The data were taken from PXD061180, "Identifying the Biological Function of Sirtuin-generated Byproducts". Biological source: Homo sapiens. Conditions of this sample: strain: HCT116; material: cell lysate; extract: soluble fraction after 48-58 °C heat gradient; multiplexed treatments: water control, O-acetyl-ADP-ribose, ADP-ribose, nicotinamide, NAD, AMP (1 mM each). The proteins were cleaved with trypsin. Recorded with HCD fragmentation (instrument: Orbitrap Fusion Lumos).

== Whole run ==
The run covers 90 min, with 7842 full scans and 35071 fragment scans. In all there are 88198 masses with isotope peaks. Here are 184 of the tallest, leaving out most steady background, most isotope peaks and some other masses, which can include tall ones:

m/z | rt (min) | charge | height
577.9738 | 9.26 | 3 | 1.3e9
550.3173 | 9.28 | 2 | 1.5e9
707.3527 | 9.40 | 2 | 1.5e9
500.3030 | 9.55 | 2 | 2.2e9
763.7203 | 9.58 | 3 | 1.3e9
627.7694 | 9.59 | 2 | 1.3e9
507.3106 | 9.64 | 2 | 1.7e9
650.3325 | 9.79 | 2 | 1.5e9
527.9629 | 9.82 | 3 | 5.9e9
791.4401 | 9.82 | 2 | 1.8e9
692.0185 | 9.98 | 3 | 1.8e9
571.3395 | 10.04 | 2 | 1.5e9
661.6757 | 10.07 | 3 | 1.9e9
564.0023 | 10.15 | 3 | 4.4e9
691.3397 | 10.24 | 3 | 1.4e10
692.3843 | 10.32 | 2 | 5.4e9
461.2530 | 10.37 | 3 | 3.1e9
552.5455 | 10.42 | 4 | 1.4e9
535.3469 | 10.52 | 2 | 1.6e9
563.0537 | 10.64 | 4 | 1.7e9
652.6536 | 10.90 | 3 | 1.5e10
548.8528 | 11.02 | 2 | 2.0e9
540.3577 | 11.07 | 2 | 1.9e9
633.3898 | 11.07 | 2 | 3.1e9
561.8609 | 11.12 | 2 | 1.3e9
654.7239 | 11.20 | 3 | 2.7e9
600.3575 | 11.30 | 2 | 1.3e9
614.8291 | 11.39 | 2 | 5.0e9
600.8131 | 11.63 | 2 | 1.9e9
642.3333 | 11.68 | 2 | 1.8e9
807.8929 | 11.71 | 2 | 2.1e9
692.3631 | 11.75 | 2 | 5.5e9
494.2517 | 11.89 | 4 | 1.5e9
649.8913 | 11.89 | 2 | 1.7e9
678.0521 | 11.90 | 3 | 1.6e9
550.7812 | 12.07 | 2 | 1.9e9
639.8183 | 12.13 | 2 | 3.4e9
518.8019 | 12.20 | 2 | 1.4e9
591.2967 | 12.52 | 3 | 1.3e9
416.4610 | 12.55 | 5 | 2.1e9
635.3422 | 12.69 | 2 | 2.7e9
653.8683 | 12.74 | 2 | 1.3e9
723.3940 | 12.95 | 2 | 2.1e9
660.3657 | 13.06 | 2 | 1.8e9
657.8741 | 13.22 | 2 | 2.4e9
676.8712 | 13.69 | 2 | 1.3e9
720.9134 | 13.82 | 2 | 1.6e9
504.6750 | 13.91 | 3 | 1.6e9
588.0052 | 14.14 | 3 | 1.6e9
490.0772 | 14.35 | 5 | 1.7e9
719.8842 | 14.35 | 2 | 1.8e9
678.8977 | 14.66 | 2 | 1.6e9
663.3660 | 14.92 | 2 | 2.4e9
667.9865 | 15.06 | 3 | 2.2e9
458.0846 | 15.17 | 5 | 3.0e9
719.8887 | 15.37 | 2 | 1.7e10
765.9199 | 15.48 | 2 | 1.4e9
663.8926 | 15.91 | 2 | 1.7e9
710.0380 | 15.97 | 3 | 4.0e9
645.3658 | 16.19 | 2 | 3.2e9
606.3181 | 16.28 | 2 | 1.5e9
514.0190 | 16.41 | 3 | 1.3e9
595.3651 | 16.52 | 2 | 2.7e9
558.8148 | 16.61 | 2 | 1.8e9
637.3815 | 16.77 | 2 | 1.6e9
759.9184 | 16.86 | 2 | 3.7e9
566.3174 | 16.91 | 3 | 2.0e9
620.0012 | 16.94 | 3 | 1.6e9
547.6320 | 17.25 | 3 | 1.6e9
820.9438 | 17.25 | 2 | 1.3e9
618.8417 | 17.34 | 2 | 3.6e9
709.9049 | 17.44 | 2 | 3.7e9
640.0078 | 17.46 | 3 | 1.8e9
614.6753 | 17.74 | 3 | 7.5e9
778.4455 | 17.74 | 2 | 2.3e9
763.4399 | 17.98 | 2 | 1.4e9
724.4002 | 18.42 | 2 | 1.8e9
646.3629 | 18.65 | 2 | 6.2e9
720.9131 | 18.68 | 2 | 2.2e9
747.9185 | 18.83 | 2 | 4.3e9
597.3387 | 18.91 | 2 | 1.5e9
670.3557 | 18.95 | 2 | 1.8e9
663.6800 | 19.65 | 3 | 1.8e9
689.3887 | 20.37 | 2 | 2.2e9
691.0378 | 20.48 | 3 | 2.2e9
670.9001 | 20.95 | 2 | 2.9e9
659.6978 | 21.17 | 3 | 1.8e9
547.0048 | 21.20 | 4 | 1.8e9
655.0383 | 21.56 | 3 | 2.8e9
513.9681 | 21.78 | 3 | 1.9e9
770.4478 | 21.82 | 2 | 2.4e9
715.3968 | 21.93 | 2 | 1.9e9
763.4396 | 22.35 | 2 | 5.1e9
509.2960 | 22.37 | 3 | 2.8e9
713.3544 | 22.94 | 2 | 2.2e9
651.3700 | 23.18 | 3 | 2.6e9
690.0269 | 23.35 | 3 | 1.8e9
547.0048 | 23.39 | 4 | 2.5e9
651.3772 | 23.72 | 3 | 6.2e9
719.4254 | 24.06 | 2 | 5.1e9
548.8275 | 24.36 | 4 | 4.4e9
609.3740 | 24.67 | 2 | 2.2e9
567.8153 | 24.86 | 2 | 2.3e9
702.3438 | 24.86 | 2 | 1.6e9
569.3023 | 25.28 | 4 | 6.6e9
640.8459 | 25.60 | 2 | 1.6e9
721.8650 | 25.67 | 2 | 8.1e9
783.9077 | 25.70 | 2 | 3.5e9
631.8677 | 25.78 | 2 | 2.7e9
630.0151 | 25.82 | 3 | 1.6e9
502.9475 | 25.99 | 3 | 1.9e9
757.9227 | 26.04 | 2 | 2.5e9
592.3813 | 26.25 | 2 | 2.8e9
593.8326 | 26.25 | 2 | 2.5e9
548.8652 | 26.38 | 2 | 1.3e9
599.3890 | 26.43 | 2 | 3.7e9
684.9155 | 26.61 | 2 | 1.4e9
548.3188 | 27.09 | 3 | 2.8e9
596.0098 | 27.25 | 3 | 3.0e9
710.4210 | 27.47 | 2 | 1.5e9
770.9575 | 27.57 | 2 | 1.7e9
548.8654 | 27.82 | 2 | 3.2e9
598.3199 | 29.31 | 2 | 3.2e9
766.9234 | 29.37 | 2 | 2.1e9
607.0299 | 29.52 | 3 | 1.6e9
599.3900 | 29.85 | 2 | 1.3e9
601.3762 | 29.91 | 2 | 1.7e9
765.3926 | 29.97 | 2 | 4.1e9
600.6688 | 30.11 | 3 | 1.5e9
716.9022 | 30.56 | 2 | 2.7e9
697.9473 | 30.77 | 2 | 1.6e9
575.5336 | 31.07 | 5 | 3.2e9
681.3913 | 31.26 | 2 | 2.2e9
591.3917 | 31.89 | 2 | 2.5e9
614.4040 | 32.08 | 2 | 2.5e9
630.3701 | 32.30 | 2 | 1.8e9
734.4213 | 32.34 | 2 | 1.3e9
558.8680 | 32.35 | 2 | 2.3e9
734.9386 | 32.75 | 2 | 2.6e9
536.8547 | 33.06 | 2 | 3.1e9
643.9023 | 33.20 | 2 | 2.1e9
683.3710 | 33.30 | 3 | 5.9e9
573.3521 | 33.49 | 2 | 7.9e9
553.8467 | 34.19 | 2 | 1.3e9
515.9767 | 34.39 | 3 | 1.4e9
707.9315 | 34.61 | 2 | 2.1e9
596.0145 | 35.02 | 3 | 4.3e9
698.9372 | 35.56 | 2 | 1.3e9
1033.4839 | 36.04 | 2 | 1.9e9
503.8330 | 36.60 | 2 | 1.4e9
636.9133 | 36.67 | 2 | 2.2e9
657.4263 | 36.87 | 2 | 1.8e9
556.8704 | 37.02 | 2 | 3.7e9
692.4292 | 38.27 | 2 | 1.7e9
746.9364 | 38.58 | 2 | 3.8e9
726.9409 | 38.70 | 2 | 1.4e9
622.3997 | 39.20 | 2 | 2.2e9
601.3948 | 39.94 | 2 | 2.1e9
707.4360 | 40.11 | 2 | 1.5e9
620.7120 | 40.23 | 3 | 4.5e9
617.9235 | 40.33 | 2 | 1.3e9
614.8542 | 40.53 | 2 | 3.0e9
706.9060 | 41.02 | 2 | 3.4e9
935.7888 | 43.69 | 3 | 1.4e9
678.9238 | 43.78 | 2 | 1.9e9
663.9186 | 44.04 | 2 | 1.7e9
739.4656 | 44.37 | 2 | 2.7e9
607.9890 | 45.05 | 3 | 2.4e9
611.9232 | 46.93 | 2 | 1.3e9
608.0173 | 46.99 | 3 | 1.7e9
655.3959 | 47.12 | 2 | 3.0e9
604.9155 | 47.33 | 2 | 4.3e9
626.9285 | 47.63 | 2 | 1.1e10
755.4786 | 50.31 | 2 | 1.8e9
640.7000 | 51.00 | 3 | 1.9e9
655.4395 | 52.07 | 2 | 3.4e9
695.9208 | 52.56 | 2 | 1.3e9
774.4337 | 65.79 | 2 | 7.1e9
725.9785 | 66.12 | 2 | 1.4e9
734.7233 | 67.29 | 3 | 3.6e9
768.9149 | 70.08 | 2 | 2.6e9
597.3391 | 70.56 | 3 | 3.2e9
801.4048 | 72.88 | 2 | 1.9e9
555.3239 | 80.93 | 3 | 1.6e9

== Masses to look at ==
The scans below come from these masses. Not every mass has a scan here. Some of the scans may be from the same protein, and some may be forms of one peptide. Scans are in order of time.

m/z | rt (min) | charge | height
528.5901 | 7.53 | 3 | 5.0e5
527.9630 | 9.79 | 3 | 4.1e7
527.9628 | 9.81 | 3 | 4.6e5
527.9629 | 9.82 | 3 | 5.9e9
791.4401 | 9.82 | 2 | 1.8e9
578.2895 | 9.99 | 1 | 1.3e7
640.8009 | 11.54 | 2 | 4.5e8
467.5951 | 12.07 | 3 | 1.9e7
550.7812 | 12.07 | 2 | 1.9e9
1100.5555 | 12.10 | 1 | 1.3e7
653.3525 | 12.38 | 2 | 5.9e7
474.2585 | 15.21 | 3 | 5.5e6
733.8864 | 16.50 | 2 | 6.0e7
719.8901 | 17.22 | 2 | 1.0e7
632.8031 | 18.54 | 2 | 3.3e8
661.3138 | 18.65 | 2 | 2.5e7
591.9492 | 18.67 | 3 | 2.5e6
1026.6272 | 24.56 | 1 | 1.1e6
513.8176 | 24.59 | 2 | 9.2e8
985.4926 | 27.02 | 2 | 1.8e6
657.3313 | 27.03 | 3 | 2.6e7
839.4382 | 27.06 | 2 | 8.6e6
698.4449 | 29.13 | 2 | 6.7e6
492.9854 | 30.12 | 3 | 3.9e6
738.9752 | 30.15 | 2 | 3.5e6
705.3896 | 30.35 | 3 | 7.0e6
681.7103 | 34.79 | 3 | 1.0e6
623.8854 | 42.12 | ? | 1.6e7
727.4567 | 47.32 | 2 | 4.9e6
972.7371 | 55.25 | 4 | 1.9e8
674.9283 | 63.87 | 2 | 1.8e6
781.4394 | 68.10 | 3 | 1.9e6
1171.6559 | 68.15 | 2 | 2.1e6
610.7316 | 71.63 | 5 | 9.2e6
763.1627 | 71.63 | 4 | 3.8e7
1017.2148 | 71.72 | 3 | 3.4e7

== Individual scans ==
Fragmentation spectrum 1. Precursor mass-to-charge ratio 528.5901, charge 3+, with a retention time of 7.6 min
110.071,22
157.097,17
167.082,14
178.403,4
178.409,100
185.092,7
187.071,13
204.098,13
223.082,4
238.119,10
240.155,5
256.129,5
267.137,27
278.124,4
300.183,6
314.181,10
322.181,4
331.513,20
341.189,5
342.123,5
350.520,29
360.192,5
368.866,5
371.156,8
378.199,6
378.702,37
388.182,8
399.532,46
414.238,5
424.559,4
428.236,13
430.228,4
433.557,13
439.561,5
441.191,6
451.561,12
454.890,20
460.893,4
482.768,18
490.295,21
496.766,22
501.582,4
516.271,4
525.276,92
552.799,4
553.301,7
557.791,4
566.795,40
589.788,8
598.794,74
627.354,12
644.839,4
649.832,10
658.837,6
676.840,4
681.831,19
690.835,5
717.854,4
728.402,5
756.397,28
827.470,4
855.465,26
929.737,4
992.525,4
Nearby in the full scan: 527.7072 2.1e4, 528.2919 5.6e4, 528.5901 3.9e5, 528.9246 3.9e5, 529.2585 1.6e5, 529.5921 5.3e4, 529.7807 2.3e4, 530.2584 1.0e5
Matches: {"[+304.2071]-GQHEVHGM[+15.9949]PSAN": "confident, 99%"}
Source protein: Stromal cell-derived factor 2-like protein 1 (SDF2L1, Q9HCN8)
Ions assigned:
204.098	y2
388.182	y4
490.295	b2
627.354	b3
314.181	b3^2
756.397	b4
378.702	b4^2
855.465	b5
428.236	b5^2
992.525	b6
496.766	b6^2
525.276	b7^2
598.794	b8^2
690.835	b10^2
187.071	y2-NH3
371.156	y4-NH3
516.271	b7-H2O^2
589.788	b8-H2O^2
681.831	b10-H2O^2
728.402	a4
827.470	a5
157.097	internal PS-CO
167.082	internal PS-H2O
185.092	internal PS
238.119	internal PSA-H2O
256.129	internal PSA
342.123	internal HGM[+15.9949]
441.191	internal VHGM[+15.9949]
110.071	immonium H

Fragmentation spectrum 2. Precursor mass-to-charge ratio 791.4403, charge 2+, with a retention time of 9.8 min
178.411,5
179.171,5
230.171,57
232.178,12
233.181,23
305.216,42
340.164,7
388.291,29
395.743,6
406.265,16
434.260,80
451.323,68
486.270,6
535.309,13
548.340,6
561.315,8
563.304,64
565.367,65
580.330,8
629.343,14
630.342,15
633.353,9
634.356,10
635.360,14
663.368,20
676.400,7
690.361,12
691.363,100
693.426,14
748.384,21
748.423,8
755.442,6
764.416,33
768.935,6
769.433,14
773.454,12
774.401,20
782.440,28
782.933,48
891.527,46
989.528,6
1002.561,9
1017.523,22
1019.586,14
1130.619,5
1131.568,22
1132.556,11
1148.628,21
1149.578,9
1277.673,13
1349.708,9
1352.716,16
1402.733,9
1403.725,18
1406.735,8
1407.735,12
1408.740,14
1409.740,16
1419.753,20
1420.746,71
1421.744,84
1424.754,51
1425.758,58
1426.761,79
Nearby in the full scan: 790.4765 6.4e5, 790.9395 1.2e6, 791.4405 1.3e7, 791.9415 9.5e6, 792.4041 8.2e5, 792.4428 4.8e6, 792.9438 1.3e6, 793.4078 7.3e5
Matches: {"[+304.2071]-EEQTPQNK[+304.2071]": "confident, 99%"}
Source protein: L-lactate dehydrogenase A chain (LDHA, P00338)
Ions assigned:
451.323	y1
565.367	y2
693.426	y3
395.743	y4^2
891.527	y5
1019.586	y6
1148.628	y7
434.260	b1
563.304	b2
691.363	b3
1017.523	b6
1131.568	b7
548.340	y2-NH3
676.400	y3-NH3
773.454	y4-NH3
1002.561	y6-NH3
1130.619	y7-H2O
774.401	b4-H2O
406.265	a1
535.309	a2
663.368	a3
989.528	a6
782.440	prec-H2O^2
782.933	prec-NH3^2
340.164	internal PQN
305.216	intact tag

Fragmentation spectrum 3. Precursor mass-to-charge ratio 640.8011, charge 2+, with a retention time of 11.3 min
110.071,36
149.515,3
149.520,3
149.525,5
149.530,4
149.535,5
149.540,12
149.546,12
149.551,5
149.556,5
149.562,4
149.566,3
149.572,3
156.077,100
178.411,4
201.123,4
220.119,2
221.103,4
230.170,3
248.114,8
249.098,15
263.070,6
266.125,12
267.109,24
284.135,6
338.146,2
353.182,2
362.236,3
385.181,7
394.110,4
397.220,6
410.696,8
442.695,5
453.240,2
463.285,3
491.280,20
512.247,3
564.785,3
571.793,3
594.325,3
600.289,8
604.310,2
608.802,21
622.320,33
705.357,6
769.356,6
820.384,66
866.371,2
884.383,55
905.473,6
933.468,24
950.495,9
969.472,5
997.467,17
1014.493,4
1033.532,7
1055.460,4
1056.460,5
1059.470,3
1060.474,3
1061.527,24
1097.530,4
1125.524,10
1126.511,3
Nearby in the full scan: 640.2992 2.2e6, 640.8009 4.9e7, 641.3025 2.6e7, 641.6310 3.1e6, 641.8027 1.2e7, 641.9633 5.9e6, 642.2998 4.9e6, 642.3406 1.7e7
Matches: {"[+304.2071]-GEMM[+15.9949]DLQH": "confident, 99%"}
Source protein: L-lactate dehydrogenase A chain (LDHA, P00338) (or a close relative)
Ions assigned:
156.077	y1
284.135	y2
397.220	y3
512.247	y4
362.236	b1
491.280	b2
622.320	b3
769.356	b4
884.383	b5
997.467	b6
1125.524	b7
266.125	y2-H2O
267.109	y2-NH3
248.114	y4-NH3^2
604.310	b3-H2O
705.357	b4-CH4SO
820.384	b5-CH4SO
866.371	b5-H2O
933.468	b6-CH4SO
1061.527	b7-CH4SO
463.285	a2
594.325	a3
969.472	a6
1097.530	a7
608.802	prec-CH4SO^2
263.070	internal M[+15.9949]D
394.110	internal MM[+15.9949]D
110.071	immonium H

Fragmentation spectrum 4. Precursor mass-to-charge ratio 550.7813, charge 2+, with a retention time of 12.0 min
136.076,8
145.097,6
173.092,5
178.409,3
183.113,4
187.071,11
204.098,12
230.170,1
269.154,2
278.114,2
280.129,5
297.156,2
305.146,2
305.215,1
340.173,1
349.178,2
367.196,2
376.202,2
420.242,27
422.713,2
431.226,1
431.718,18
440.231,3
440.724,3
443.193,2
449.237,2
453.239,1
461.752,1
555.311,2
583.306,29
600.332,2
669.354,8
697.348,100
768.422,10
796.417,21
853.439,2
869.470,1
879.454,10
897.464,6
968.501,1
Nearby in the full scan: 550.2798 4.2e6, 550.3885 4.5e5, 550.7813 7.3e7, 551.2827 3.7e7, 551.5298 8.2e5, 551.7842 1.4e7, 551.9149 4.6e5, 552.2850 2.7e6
Matches: {"[+304.2071]-DYNVTAN": "confident, 99%"}
Source protein: L-lactate dehydrogenase A chain (LDHA, P00338)
Ions assigned:
204.098	y2
305.146	y3
420.242	b1
583.306	b2
697.348	b3
796.417	b4
897.464	b5
968.501	b6
187.071	y2-NH3
879.454	b5-H2O
555.311	a2
669.354	a3
768.422	a4
869.470	a5
145.097	internal TA-CO
173.092	internal TA
278.114	internal YN
136.076	immonium Y
305.215	intact tag

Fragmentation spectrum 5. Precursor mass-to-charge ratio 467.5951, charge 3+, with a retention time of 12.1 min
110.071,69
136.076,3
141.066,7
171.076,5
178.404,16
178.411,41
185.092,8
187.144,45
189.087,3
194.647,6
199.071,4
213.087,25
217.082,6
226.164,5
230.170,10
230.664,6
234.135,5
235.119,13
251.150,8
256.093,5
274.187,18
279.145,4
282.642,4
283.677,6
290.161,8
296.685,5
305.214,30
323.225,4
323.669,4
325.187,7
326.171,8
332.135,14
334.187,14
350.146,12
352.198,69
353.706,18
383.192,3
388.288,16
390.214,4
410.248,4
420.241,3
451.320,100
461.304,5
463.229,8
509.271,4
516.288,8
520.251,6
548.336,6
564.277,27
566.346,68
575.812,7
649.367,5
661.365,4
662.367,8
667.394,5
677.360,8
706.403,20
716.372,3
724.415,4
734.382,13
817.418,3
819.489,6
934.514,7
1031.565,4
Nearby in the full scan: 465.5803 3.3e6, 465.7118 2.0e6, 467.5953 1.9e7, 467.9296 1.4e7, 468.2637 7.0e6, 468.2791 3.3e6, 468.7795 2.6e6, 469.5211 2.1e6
Matches: {"TLHPDLGTDK[+304.2071]": "confident, 99%"}
Source protein: L-lactate dehydrogenase A chain (LDHA, P00338)
Ions assigned:
451.320	y1
226.164	y1^2
566.346	y2
283.677	y2^2
667.394	y3
724.415	y4
352.198	b3
564.277	b5
282.642	b5^2
677.360	b6
734.382	b7
548.336	y2-H2O
706.403	y4-H2O
353.706	y4-H2O^2
819.489	y5-H2O
410.248	y5-H2O^2
934.514	y6-H2O
1031.565	y7-H2O
516.288	y7-H2O^2
334.187	b3-H2O
716.372	b7-H2O
817.418	b8-H2O
187.144	a2
649.367	a6
185.092	internal PD-CO
189.087	internal TD-CO
199.071	internal TD-H2O
213.087	internal PD
217.082	internal TD
235.119	internal HP
251.150	internal LH
326.171	internal PDL
350.146	internal HPD
383.192	internal PDLG
463.229	internal LHPD
110.071	immonium H
305.214	intact tag

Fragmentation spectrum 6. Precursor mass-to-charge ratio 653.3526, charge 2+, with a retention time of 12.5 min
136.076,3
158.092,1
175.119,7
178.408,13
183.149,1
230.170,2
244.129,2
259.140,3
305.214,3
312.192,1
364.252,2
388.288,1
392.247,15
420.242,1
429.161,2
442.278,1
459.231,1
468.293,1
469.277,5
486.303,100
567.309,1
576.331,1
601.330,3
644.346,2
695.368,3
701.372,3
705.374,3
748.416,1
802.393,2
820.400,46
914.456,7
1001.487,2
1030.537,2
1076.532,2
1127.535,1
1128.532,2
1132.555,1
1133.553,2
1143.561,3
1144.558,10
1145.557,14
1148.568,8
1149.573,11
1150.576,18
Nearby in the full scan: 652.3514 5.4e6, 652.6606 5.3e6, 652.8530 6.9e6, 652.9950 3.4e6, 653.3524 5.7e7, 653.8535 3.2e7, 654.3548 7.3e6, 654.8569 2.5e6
Matches: {"[+304.2071]-SPSEDPLTR": "confident, 99%"}
Source protein: Melanoma-associated antigen B2 (MAGEB2, O15479)
Ions assigned:
175.119	y1
486.303	y4
601.330	y5
914.456	y8
392.247	b1
576.331	b3
705.374	b4
820.400	b5
1030.537	b7
158.092	y1-NH3
259.140	y2-NH3
468.293	y4-H2O
469.277	y4-NH3
802.393	b5-H2O
364.252	a1
644.346	prec-H2O^2
312.192	internal PLT
429.161	internal PSED
305.214	intact tag

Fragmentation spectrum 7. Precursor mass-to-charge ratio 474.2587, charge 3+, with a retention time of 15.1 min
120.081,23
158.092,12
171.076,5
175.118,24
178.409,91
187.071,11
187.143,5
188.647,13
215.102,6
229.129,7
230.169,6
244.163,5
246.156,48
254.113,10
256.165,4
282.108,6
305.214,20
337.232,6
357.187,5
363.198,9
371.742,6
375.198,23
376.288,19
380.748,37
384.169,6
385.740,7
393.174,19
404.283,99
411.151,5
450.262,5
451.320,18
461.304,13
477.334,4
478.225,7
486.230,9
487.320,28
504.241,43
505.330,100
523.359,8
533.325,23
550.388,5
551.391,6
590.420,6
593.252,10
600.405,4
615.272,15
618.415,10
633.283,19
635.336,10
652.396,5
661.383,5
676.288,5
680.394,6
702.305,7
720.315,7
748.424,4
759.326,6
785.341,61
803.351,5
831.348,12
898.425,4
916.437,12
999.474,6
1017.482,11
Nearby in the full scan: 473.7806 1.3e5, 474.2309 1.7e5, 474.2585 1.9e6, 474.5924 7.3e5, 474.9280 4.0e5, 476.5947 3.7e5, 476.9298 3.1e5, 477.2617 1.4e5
Matches: {"[+304.2071]-VTLT[-18.0106]SEEEAR": "leaning, 80%", "[+304.2071]-VTLTS[-18.0106]EEEAR": "doubtful, 5%"}
The doubt is over which residue is modified.
Source protein: L-lactate dehydrogenase A chain (LDHA, P00338)
Ions assigned under the best match:
175.118	y1
246.156	y2
375.198	y3
504.241	y4
633.283	y5
720.315	y6
803.351	y7
916.437	y8
1017.482	y9
404.283	b1
505.330	b2
618.415	b3
158.092	y1-NH3
229.129	y2-NH3
357.187	y3-H2O
486.230	y4-H2O
615.272	y5-H2O
702.305	y6-H2O
785.341	y7-H2O
393.174	y7-H2O^2
898.425	y8-H2O
999.474	y9-H2O
487.320	b2-H2O
600.405	b3-H2O
376.288	a1
477.334	a2
590.420	a3
171.076	internal T[-18.0106]S
305.214	intact tag

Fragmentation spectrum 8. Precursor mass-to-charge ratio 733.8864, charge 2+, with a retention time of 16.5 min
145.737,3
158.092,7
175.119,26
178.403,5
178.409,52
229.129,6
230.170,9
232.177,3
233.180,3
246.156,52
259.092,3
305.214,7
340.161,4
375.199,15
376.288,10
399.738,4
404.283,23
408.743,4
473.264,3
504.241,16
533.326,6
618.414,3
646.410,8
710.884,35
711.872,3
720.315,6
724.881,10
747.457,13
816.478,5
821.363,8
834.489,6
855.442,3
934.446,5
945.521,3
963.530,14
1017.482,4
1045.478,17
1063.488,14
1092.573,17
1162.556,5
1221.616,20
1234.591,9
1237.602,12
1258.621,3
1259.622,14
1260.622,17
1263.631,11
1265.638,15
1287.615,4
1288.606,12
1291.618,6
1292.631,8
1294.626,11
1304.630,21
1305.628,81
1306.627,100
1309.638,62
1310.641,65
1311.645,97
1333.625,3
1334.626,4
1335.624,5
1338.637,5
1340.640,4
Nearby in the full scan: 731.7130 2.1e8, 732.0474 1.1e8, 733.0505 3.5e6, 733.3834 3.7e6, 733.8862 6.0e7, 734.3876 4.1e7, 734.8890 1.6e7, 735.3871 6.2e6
Matches: {"[+304.2071]-VT[+27.9949]LTSEEEAR": "fairly confident, 90%"}
Source protein: L-lactate dehydrogenase A chain (LDHA, P00338)
Ions assigned:
175.119	y1
246.156	y2
375.199	y3
504.241	y4
720.315	y6
821.363	y7
934.446	y8
1063.488	y9
404.283	b1
533.326	b2
646.410	b3
747.457	b4
834.489	b5
963.530	b6
1092.573	b7
1221.616	b8
158.092	y1-NH3
229.129	y2-NH3
1045.478	y9-H2O
816.478	b5-H2O
945.521	b6-H2O
376.288	a1
618.414	a3
724.881	prec-H2O^2
305.214	intact tag

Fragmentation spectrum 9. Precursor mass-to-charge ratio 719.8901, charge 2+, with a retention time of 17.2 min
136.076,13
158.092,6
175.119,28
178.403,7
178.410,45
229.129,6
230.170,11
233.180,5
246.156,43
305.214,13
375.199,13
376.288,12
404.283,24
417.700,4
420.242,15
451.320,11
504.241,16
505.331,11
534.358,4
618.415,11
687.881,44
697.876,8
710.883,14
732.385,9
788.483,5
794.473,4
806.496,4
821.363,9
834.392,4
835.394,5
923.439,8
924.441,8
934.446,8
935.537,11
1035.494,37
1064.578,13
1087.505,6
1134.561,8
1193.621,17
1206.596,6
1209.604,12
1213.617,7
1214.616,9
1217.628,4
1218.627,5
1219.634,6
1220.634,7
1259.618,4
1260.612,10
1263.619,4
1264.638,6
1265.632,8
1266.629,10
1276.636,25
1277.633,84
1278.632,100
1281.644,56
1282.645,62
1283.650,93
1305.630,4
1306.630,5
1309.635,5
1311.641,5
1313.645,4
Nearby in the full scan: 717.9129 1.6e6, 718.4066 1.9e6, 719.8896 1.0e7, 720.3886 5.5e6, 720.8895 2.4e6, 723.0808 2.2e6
Relative to scan 8, the neutral mass is about 27.99 Da lighter. The peaks in common include scan 8's b1, y1, y2, y3, y4, y7 and y8. Moved by the same mass: that scan's b2 to 505.331, b3 to 618.415, b5 to 806.496, b6 to 935.537, b7 to 1064.578.
Matches: {"[+304.2071]-VTLTSEEEAR": "confident, 99%"}
Source protein: L-lactate dehydrogenase A chain (LDHA, P00338)
Ions assigned:
175.119	y1
246.156	y2
375.199	y3
504.241	y4
821.363	y7
934.446	y8
1035.494	y9
404.283	b1
505.331	b2
618.415	b3
806.496	b5
935.537	b6
1064.578	b7
1193.621	b8
158.092	y1-NH3
229.129	y2-NH3
788.483	b5-H2O
376.288	a1
710.883	prec-H2O^2
305.214	intact tag

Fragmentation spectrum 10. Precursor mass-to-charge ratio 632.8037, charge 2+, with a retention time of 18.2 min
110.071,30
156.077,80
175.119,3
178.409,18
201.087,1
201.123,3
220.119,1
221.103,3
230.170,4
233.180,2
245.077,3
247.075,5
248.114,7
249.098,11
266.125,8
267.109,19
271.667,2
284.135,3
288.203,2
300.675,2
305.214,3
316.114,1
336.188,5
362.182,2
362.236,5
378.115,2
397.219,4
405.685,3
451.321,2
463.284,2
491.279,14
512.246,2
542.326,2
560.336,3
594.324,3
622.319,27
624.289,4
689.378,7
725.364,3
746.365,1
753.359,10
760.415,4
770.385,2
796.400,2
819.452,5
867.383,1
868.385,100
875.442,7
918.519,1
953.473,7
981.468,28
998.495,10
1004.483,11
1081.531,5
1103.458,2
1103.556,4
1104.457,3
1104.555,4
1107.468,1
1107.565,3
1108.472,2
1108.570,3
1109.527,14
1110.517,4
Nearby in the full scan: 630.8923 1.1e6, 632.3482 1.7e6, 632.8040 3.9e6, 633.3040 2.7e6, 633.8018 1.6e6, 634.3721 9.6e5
Relative to scan 3, the neutral mass is about 15.99 Da lighter. Shared peaks include scan 3's b1, b2, b3, y1, y2, y3 and y4. Moved by the same mass: scan 3's b4 to 753.359, b5 to 868.385, b6 to 981.468, b7 to 1109.527.
Matches: {"[+304.2071]-GEMMDLQH": "confident, 99%"}
Source protein: L-lactate dehydrogenase A chain (LDHA, P00338) (or a close relative)
Ions assigned:
156.077	y1
284.135	y2
397.219	y3
512.246	y4
362.236	b1
491.279	b2
622.319	b3
753.359	b4
868.385	b5
981.468	b6
1109.527	b7
266.125	y2-H2O
267.109	y2-NH3
248.114	y4-NH3^2
463.284	a2
594.324	a3
725.364	a4
953.473	a6
1081.531	a7
624.289	prec-NH3^2
247.075	internal MD
378.115	internal MMD
110.071	immonium H
305.214	intact tag

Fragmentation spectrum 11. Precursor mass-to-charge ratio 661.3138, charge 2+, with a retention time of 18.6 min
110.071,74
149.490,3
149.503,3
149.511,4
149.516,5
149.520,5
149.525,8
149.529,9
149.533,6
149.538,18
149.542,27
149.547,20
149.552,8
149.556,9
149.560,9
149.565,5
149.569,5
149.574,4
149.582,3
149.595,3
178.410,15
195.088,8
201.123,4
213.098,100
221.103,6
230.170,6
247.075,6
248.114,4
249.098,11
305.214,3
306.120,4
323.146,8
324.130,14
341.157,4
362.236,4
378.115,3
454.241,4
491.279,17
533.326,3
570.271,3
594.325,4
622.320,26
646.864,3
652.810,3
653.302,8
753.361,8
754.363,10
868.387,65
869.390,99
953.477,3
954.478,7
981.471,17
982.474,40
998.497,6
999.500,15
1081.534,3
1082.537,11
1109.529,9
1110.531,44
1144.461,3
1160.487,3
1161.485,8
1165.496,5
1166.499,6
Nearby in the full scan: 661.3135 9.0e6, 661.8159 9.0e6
Compared with scan 10, the neutral mass is about 57.02 Da heavier. Recurring here: scan 10's b1, b2, b3, b4, b5, b6 and b7. Moved by the same mass: scan 10's y1 to 213.098 (y2 here), y2 to 341.157 (y3 here), y3 to 454.241 (y4 here).
Matches: {"[+304.2071]-GEMMDLQHG": "confident, 99%"}
Source protein: L-lactate dehydrogenase A chain (LDHA, P00338) (or a close relative)
Ions assigned:
213.098	y2
341.157	y3
454.241	y4
362.236	b1
491.279	b2
622.320	b3
753.361	b4
868.387	b5
981.471	b6
1109.529	b7
195.088	y2-H2O
323.146	y3-H2O
324.130	y3-NH3
594.325	a3
953.477	a6
1081.534	a7
247.075	internal MD
378.115	internal MMD
110.071	immonium H
305.214	intact tag

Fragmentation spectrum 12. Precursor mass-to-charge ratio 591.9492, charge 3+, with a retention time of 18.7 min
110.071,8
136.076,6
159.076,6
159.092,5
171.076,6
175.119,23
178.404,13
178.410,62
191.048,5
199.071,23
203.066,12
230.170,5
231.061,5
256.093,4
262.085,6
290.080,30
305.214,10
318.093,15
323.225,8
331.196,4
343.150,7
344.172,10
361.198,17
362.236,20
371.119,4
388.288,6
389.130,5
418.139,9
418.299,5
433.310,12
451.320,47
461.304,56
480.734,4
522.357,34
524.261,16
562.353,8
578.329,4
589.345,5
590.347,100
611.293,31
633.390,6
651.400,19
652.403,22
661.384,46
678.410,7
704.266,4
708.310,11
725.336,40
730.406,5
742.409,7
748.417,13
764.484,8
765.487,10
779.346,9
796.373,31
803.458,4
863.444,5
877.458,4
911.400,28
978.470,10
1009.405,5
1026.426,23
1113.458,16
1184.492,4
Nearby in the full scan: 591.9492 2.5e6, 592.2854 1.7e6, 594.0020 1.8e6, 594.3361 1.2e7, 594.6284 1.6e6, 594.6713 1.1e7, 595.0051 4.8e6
Matches: {"[+304.2071]-GVEASDDANSYWR": "confident, 99%"}
Source protein: Stromal cell-derived factor 2-like protein 1 (SDF2L1, Q9HCN8)
Ions assigned:
175.119	y1
361.198	y2
524.261	y3
611.293	y4
725.336	y5
796.373	y6
911.400	y7
1026.426	y8
1113.458	y9
1184.492	y10
362.236	b1
461.304	b2
590.347	b3
661.384	b4
748.417	b5
863.444	b6
978.470	b7
344.172	y2-NH3
708.310	y5-NH3
779.346	y6-NH3
1009.405	y8-NH3
730.406	b5-H2O
433.310	a2
562.353	a3
633.390	a4
159.076	internal AS
203.066	internal SD
231.061	internal DD
318.093	internal SDD
389.130	internal ASDD
136.076	immonium Y
159.092	immonium W
305.214	intact tag

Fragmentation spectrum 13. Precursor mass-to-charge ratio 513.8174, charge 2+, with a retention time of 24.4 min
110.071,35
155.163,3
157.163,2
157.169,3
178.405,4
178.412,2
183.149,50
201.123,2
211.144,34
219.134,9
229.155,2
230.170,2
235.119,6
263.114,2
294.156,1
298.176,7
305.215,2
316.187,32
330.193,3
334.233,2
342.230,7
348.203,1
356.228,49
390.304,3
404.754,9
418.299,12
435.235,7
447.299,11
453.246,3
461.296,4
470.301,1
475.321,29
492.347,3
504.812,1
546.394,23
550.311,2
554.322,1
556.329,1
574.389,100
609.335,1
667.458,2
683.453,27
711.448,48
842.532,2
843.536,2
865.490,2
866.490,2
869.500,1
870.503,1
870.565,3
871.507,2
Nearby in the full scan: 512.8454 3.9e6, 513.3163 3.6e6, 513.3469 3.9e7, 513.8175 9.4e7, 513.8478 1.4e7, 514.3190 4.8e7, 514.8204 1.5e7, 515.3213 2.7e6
Matches: {"[+304.2071]-LGVHPLS": "confident, 99%"}
Source protein: L-lactate dehydrogenase A chain (LDHA, P00338)
Ions assigned:
219.134	y2
316.187	y3
453.246	y4
609.335	y6
418.299	b1
475.321	b2
574.389	b3
711.448	b4
356.228	b4^2
404.754	b5^2
461.296	b6^2
201.123	y2-H2O
298.176	y3-H2O
435.235	y4-H2O
390.304	a1
546.394	a3
683.453	a4
504.812	prec-H2O^2
183.149	internal PL-CO
211.144	internal PL
235.119	internal HP
294.156	internal GVH
348.203	internal HPL
110.071	immonium H
305.215	intact tag

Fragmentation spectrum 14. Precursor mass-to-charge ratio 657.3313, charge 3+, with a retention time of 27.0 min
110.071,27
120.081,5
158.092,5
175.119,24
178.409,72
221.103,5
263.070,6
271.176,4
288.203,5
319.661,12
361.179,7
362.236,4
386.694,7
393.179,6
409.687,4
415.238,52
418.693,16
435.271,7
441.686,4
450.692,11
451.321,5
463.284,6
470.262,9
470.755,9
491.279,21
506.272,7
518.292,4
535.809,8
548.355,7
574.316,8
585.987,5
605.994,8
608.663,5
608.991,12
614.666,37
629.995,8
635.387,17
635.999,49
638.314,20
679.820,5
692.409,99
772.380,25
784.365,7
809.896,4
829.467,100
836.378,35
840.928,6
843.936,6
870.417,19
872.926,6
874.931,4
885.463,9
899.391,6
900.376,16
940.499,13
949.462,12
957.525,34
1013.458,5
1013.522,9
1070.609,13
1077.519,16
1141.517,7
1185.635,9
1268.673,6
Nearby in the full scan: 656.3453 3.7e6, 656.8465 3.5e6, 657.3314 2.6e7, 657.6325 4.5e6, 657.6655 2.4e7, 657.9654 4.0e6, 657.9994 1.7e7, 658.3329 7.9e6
Matches: {"[+304.2071]-GEM[+15.9949]M[+15.9949]DLQHGSLFLR": "confident, 99%"}
Source protein: L-lactate dehydrogenase A chain (LDHA, P00338)
Ions assigned:
175.119	y1
288.203	y2
435.271	y3
548.355	y4
635.387	y5
692.409	y6
829.467	y7
415.238	y7^2
957.525	y8
1070.609	y9
535.809	y9^2
1185.635	y10
362.236	b1
491.279	b2
638.314	b3
900.376	b5
1013.458	b6
1141.517	b7
158.092	y1-NH3
271.176	y2-NH3
940.499	y8-NH3
470.262	y8-H2O^2
470.755	y8-NH3^2
1268.673	y11-CH4SO
574.316	b3-CH4SO
836.378	b5-CH4SO
949.462	b6-CH4SO
1077.519	b7-CH4SO
463.284	a2
635.999	prec-CH4SO^3
263.070	internal M[+15.9949]D
110.071	immonium H
120.081	immonium F

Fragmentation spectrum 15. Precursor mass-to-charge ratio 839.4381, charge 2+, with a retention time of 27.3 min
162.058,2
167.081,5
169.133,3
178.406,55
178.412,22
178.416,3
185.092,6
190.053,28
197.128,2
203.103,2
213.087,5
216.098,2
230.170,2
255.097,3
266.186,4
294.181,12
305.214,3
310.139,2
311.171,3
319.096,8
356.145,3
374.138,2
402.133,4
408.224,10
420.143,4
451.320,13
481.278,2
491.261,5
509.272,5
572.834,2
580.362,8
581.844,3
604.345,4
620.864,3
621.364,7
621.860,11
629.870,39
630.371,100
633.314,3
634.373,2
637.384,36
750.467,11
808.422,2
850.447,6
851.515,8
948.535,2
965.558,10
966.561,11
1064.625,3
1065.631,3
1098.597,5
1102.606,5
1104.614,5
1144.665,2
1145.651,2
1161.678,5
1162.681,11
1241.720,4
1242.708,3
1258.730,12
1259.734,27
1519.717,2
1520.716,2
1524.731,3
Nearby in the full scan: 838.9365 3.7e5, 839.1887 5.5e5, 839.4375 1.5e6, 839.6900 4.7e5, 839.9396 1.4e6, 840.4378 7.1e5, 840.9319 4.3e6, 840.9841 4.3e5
Matches: {"[+42.0106]-M[+15.9949]ETPPVNTIGEK[+304.2071]": "confident, 99%"}
Source protein: FK506-binding protein-like (FKBPL, Q9UIM3)
Ions assigned:
451.320	y1
580.362	y2
637.384	y3
750.467	y4
851.515	y5
965.558	y6
1064.625	y7
1161.678	y8
1258.730	y9
629.870	y9^2
190.053	b1
319.096	b2
420.143	b3
948.535	y6-NH3
572.834	y8-NH3^2
620.864	y9-H2O^2
255.097	b2-CH4SO
356.145	b3-CH4SO
402.133	b3-H2O
162.058	a1
294.181	internal PPV
311.171	internal PVN
408.224	internal PPVN
509.272	internal PPVNT
305.214	intact tag
966.561	y6+i
1065.631	y7+i

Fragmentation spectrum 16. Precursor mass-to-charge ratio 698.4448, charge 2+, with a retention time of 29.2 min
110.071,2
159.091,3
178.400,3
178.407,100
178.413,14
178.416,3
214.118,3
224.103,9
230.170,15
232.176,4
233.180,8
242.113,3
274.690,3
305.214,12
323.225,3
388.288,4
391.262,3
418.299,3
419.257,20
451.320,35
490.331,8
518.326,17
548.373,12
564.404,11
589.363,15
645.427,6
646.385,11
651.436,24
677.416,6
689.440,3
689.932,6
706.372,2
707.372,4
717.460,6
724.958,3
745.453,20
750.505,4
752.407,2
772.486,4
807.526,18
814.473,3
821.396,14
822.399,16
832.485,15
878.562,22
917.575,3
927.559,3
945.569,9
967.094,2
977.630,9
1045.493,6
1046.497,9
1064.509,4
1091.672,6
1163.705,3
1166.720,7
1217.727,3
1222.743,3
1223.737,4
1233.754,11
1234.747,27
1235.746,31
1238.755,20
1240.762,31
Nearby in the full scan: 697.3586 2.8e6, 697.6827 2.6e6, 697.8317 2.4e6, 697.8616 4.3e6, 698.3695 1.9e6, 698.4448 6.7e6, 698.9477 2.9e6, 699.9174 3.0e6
Matches: {"[+304.2071]-NVAGVSLK[+304.2071]": "confident, 99%"}
Source protein: L-lactate dehydrogenase A chain (LDHA, P00338)
Ions assigned:
451.320	y1
564.404	y2
651.436	y3
750.505	y4
807.526	y5
878.562	y6
977.630	y7
419.257	b1
518.326	b2
589.363	b3
646.385	b4
745.453	b5
832.485	b6
945.569	b7
814.473	b6-H2O
927.559	b7-H2O
391.262	a1
490.331	a2
717.460	a5
917.575	a7
689.440	prec-H2O^2
689.932	prec-NH3^2
305.214	intact tag

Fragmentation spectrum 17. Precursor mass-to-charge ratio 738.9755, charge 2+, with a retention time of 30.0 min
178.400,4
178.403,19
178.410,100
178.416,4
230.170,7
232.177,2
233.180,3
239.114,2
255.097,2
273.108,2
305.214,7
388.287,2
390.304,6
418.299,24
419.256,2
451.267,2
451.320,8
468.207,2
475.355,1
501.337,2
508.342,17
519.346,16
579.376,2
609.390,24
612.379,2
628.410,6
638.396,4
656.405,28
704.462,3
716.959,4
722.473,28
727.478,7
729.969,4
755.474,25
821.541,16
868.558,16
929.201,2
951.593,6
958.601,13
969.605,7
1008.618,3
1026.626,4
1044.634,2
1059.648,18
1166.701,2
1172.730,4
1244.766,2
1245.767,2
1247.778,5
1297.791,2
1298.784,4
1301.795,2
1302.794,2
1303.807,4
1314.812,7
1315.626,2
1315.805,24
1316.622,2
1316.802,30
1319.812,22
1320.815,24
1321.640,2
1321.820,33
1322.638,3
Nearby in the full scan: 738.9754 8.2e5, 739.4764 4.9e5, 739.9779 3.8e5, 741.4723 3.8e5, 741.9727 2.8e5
Matches: {"[+304.2071]-LTHVLTGK[+304.2071]": "confident, 99%"}
Source protein: Stromal cell-derived factor 2-like protein 1 (SDF2L1, Q9HCN8)
Ions assigned:
451.320	y1
508.342	y2
609.390	y3
722.473	y4
821.541	y5
958.601	y6
1059.648	y7
418.299	b1
519.346	b2
656.405	b3
755.474	b4
868.558	b5
969.605	b6
1026.626	b7
704.462	y4-H2O
501.337	b2-H2O
638.396	b3-H2O
951.593	b6-H2O
1008.618	b7-H2O
390.304	a1
628.410	a3
727.478	a4
729.969	prec-H2O^2
239.114	internal TH
451.267	internal THVL
305.214	intact tag

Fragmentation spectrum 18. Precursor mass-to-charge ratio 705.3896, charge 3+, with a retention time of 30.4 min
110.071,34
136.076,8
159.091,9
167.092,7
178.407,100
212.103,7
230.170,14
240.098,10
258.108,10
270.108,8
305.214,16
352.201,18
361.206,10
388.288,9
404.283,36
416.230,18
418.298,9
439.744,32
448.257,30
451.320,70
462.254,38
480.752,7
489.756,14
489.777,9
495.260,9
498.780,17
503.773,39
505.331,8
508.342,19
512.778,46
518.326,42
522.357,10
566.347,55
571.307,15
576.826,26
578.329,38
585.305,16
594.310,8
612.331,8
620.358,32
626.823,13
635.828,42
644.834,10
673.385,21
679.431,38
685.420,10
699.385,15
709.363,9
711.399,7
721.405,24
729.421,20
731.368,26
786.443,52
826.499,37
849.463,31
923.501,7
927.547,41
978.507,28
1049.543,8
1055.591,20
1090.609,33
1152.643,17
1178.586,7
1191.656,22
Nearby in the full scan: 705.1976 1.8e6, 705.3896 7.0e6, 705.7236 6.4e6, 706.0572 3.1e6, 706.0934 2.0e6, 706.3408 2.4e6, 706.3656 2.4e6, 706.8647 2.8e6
Matches: {"[+304.2071]-VNPNGHTYTFIDK[+304.2071]": "confident, 99%"}
Source protein: Melanoma-associated antigen B2 (MAGEB2, O15479)
Ions assigned:
451.320	y1
566.347	y2
679.431	y3
826.499	y4
927.547	y5
1090.609	y6
1191.656	y7
404.283	b1
518.326	b2
729.421	b4
786.443	b5
923.501	b6
462.254	b6^2
512.778	b7^2
594.310	b8^2
644.834	b9^2
503.773	b7-H2O^2
585.305	b8-H2O^2
635.828	b9-H2O^2
709.363	b10-H2O^2
699.385	prec-H2O^3
212.103	internal NP
110.071	immonium H
136.076	immonium Y
305.214	intact tag

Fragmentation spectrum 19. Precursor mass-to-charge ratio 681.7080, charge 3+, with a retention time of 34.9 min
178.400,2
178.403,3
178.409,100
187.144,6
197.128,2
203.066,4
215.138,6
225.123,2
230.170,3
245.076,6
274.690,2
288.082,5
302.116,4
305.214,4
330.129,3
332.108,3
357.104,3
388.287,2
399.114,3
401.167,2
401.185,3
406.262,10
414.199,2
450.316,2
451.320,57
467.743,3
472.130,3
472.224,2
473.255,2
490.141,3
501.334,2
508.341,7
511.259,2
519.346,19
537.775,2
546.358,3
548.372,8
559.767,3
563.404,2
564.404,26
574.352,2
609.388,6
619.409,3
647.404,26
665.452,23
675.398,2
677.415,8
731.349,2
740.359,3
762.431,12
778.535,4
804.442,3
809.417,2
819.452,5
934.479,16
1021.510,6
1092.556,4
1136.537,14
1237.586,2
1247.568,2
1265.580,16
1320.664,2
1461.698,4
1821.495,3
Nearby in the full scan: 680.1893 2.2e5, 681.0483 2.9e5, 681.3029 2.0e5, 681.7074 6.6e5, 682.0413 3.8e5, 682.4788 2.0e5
Matches: {"[+304.2071]-TIQDGDSDELTIK[+304.2071]": "confident, 99%"}
Source protein: Lysine-specific demethylase 3A (KDM3A, Q9Y4C1)
Ions assigned:
451.320	y1
564.404	y2
665.452	y3
778.535	y4
406.262	b1
519.346	b2
647.404	b3
762.431	b4
819.452	b5
934.479	b6
1021.510	b7
1136.537	b8
1265.580	b9
501.334	b2-H2O
1247.568	b9-H2O
1461.698	b11-H2O
619.409	a3
1237.586	a9
187.144	internal LT-CO
197.128	internal LT-H2O
203.066	internal DS
215.138	internal LT
245.076	internal DE
288.082	internal DGD
332.108	internal SDE
414.199	internal IQDG
305.214	intact tag

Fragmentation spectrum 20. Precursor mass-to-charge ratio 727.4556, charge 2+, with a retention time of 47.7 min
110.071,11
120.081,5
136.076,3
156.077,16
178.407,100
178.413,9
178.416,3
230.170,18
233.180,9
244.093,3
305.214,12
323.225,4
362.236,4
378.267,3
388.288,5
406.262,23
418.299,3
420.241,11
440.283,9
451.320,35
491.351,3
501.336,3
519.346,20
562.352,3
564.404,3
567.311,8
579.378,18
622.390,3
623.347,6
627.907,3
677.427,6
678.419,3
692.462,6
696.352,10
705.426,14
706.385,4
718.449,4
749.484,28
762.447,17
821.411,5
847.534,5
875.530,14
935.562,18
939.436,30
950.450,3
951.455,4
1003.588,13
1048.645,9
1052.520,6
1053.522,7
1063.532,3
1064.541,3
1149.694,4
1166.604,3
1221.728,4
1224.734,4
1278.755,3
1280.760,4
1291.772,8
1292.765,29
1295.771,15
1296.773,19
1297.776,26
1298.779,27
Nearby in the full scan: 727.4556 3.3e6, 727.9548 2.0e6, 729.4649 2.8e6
Matches: {"[+304.2071]-TLWGIQK[+304.2071]": "confident, 99%"}
Source protein: L-lactate dehydrogenase A chain (LDHA, P00338)
Ions assigned:
451.320	y1
579.378	y2
692.462	y3
749.484	y4
935.562	y5
1048.645	y6
406.262	b1
519.346	b2
705.426	b3
762.447	b4
875.530	b5
1003.588	b6
562.352	y2-NH3
501.336	b2-H2O
378.267	a1
491.351	a2
677.427	a3
847.534	a5
718.449	prec-H2O^2
305.214	intact tag

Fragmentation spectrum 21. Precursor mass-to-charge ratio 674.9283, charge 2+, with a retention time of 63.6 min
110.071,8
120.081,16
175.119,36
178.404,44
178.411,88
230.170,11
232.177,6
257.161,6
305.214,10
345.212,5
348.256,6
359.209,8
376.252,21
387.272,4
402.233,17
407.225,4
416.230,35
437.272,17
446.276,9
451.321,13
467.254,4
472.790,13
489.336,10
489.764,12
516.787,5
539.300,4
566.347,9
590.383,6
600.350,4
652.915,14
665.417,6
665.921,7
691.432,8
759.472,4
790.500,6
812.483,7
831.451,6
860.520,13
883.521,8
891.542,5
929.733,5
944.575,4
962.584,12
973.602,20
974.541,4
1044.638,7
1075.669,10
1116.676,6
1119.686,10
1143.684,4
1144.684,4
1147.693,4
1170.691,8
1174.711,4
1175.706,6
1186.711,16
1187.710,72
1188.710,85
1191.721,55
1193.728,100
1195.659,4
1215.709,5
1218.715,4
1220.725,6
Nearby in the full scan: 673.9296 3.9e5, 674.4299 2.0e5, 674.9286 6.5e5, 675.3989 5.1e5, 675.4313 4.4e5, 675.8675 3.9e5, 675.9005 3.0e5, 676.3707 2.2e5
Matches: {"[+304.2071]-ALTTVTALVR": "confident, 99%"}
Source protein: Sphingomyelin phosphodiesterase (SMPD1, P17405)
Ions assigned:
175.119	y1
387.272	y3
759.472	y7
860.520	y8
973.602	y9
376.252	b1
489.336	b2
590.383	b3
691.432	b4
790.500	b5
891.542	b6
962.584	b7
1075.669	b8
257.161	y2-NH3
944.575	b7-H2O
348.256	a1
665.921	prec-H2O^2
305.214	intact tag

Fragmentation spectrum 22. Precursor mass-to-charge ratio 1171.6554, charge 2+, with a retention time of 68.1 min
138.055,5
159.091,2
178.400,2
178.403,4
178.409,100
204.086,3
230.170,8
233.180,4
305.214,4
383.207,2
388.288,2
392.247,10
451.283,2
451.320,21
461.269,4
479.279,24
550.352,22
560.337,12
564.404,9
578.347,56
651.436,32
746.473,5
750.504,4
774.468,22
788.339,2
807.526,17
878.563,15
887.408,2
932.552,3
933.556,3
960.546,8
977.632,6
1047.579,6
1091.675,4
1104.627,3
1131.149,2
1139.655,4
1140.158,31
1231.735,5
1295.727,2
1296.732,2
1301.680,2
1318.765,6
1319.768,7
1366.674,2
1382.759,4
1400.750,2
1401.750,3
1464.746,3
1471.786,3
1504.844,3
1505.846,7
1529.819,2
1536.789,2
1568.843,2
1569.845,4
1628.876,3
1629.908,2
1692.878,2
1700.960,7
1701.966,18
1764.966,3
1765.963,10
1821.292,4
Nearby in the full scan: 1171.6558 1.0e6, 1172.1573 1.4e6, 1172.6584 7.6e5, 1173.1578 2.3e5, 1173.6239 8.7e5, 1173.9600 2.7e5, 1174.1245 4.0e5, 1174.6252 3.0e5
Against scan 16, this peptide measures about 946.42 Da heavier. Recurring here: scan 16's y1, y2, y3, y4, y5, y6 and y7. Moved by the same mass: that scan's b2 to 1464.746 (b11 here).
Matches: {"[+304.2071]-SSVPVWSGM[+15.9949]NVAGVSLK[+304.2071]": "confident, 99%"}
Source protein: L-lactate dehydrogenase A chain (LDHA, P00338)
Ions assigned:
451.320	y1
564.404	y2
651.436	y3
750.504	y4
807.526	y5
878.563	y6
977.632	y7
1091.675	y8
1295.727	y10
1382.759	y11
1568.843	y12
1764.966	y14
392.247	b1
479.279	b2
578.347	b3
774.468	b5
960.546	b6
1047.579	b7
1464.746	b11
1231.735	y10-CH4SO
1318.765	y11-CH4SO
1504.844	y12-CH4SO
1700.960	y14-CH4SO
461.269	b2-H2O
560.337	b3-H2O
1301.680	b10-CH4SO
1400.750	b11-CH4SO
1471.786	b12-CH4SO
451.283	a2
550.352	a3
746.473	a5
932.552	a6
1139.655	prec-CH4SO^2
383.207	internal PVW
159.091	immonium W
305.214	intact tag
933.556	a6+i
1296.732	y10+i
1319.768	y11-CH4SO+i
1401.750	b11-CH4SO+i
1569.845	y12+i

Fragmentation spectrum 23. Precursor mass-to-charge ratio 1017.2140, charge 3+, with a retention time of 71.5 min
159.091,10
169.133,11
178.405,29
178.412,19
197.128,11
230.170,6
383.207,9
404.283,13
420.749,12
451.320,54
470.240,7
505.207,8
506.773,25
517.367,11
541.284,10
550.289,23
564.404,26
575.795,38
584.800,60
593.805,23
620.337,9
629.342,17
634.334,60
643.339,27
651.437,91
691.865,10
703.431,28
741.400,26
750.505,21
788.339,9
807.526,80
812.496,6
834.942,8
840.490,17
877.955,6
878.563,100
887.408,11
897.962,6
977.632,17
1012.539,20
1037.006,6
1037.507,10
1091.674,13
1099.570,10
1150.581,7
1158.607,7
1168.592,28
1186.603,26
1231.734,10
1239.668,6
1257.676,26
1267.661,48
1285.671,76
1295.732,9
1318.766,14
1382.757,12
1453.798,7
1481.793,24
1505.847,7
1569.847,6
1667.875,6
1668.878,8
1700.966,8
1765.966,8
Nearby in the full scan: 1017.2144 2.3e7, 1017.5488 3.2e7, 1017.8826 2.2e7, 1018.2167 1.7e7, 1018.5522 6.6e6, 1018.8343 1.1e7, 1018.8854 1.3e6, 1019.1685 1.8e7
Compared with scan 22, the neutral mass is about 707.32 Da heavier. Shared peaks include scan 22's y3, y4, y5, y6, y7, y8, y10 and y11. Shifted by that mass: scan 22's b1 to 1099.570 (b8 here), b2 to 1186.603 (b9 here), b3 to 1285.671 (b10 here), b5 to 1481.793 (b12 here), b6 to 1667.875 (b13 here).
Matches: {"[+304.2071]-VLGEHGDSSVPVWSGM[+15.9949]NVAGVSLK[+304.2071]": "confident, 99%"}
Source protein: L-lactate dehydrogenase A chain (LDHA, P00338)
Ions assigned:
451.320	y1
564.404	y2
651.437	y3
750.505	y4
807.526	y5
878.563	y6
977.632	y7
1091.674	y8
1295.732	y10
1382.757	y11
404.283	b1
517.367	b2
703.431	b4
840.490	b5
420.749	b5^2
1012.539	b7
506.773	b7^2
1099.570	b8
550.289	b8^2
1186.603	b9
593.805	b9^2
1285.671	b10
643.339	b10^2
691.865	b11^2
1481.793	b12
741.400	b12^2
1667.875	b13
877.955	b14^2
1037.006	b17^2
1231.734	y10-CH4SO
1318.766	y11-CH4SO
1700.966	y14-CH4SO
541.284	b8-H2O^2
1168.592	b9-H2O
584.800	b9-H2O^2
1267.661	b10-H2O
634.334	b10-H2O^2
812.496	a5
1158.607	a9
1257.676	a10
1453.798	a12
169.133	internal VP-CO
197.128	internal VP
383.207	internal PVW
470.240	internal PVWS
159.091	immonium W
1037.507	b17^2+i
1668.878	b13+i

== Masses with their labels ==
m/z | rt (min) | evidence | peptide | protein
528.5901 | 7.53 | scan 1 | [+304.2071]-GQHEVHGM[+15.9949]PSAN | SDF2L1
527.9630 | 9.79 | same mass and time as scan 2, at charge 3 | [+304.2071]-EEQTPQNK[+304.2071] | LDHA
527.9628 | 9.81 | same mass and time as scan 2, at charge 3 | [+304.2071]-EEQTPQNK[+304.2071] | LDHA
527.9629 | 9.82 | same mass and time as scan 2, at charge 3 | [+304.2071]-EEQTPQNK[+304.2071] | LDHA
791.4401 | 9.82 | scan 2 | [+304.2071]-EEQTPQNK[+304.2071] | LDHA
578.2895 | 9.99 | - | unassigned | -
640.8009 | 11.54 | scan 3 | [+304.2071]-GEMM[+15.9949]DLQH | LDHA (or a close relative)
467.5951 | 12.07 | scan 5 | TLHPDLGTDK[+304.2071] | LDHA
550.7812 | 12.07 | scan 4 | [+304.2071]-DYNVTAN | LDHA
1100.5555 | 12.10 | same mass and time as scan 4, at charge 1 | [+304.2071]-DYNVTAN | LDHA
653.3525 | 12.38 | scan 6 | [+304.2071]-SPSEDPLTR | MAGEB2
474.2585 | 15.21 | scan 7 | [+304.2071]-VTLT[-18.0106]SEEEAR (site uncertain) | LDHA
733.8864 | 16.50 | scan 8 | [+304.2071]-VT[+27.9949]LTSEEEAR | LDHA
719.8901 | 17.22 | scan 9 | [+304.2071]-VTLTSEEEAR | LDHA
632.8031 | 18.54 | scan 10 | [+304.2071]-GEMMDLQH | LDHA (or a close relative)
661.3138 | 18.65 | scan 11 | [+304.2071]-GEMMDLQHG | LDHA (or a close relative)
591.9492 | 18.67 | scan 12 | [+304.2071]-GVEASDDANSYWR | SDF2L1
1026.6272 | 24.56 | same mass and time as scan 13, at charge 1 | [+304.2071]-LGVHPLS | LDHA
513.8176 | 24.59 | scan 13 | [+304.2071]-LGVHPLS | LDHA
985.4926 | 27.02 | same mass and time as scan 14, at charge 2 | [+304.2071]-GEM[+15.9949]M[+15.9949]DLQHGSLFLR | LDHA
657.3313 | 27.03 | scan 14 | [+304.2071]-GEM[+15.9949]M[+15.9949]DLQHGSLFLR | LDHA
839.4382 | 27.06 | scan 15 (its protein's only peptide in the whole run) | [+42.0106]-M[+15.9949]ETPPVNTIGEK[+304.2071] | FKBPL (rests on one peptide)
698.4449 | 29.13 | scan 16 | [+304.2071]-NVAGVSLK[+304.2071] | LDHA
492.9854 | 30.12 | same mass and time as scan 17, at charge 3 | [+304.2071]-LTHVLTGK[+304.2071] | SDF2L1
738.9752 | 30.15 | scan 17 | [+304.2071]-LTHVLTGK[+304.2071] | SDF2L1
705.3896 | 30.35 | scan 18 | [+304.2071]-VNPNGHTYTFIDK[+304.2071] | MAGEB2
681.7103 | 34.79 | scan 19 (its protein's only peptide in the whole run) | [+304.2071]-TIQDGDSDELTIK[+304.2071] | KDM3A (rests on one peptide)
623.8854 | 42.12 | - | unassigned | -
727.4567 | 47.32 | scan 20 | [+304.2071]-TLWGIQK[+304.2071] | LDHA
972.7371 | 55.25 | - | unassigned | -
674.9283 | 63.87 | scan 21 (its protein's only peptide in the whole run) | [+304.2071]-ALTTVTALVR | SMPD1 (rests on one peptide)
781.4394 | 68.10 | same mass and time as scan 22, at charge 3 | [+304.2071]-SSVPVWSGM[+15.9949]NVAGVSLK[+304.2071] | LDHA
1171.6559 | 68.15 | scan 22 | [+304.2071]-SSVPVWSGM[+15.9949]NVAGVSLK[+304.2071] | LDHA
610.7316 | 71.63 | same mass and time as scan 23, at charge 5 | [+304.2071]-VLGEHGDSSVPVWSGM[+15.9949]NVAGVSLK[+304.2071] | LDHA
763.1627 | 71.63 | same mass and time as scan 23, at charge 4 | [+304.2071]-VLGEHGDSSVPVWSGM[+15.9949]NVAGVSLK[+304.2071] | LDHA
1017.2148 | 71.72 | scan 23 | [+304.2071]-VLGEHGDSSVPVWSGM[+15.9949]NVAGVSLK[+304.2071] | LDHA

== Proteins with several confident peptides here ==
- Scans 1, 12 and 17: 3 peptides of Stromal cell-derived factor 2-like protein 1 (SDF2L1, Q9HCN8). These scans cover residues 71-83, 106-113 and 184-195 of its 221 residues.
- Scans 2, 3, 4, 5, 7, 8, 9, 10, 11, 13, 14, 16, 20, 22 and 23: 12 peptides of L-lactate dehydrogenase A chain (LDHA, P00338). These scans cover residues 15-22, 60-73, 82-88, 178-184, 189-222, 306-315 and 322-328 of its 332 residues. 2 of the peptides could also come from a close relative.
- Scans 6 and 18: 2 peptides of Melanoma-associated antigen B2 (MAGEB2, O15479). These scans cover residues 105-113 and 171-183 of its 319 residues.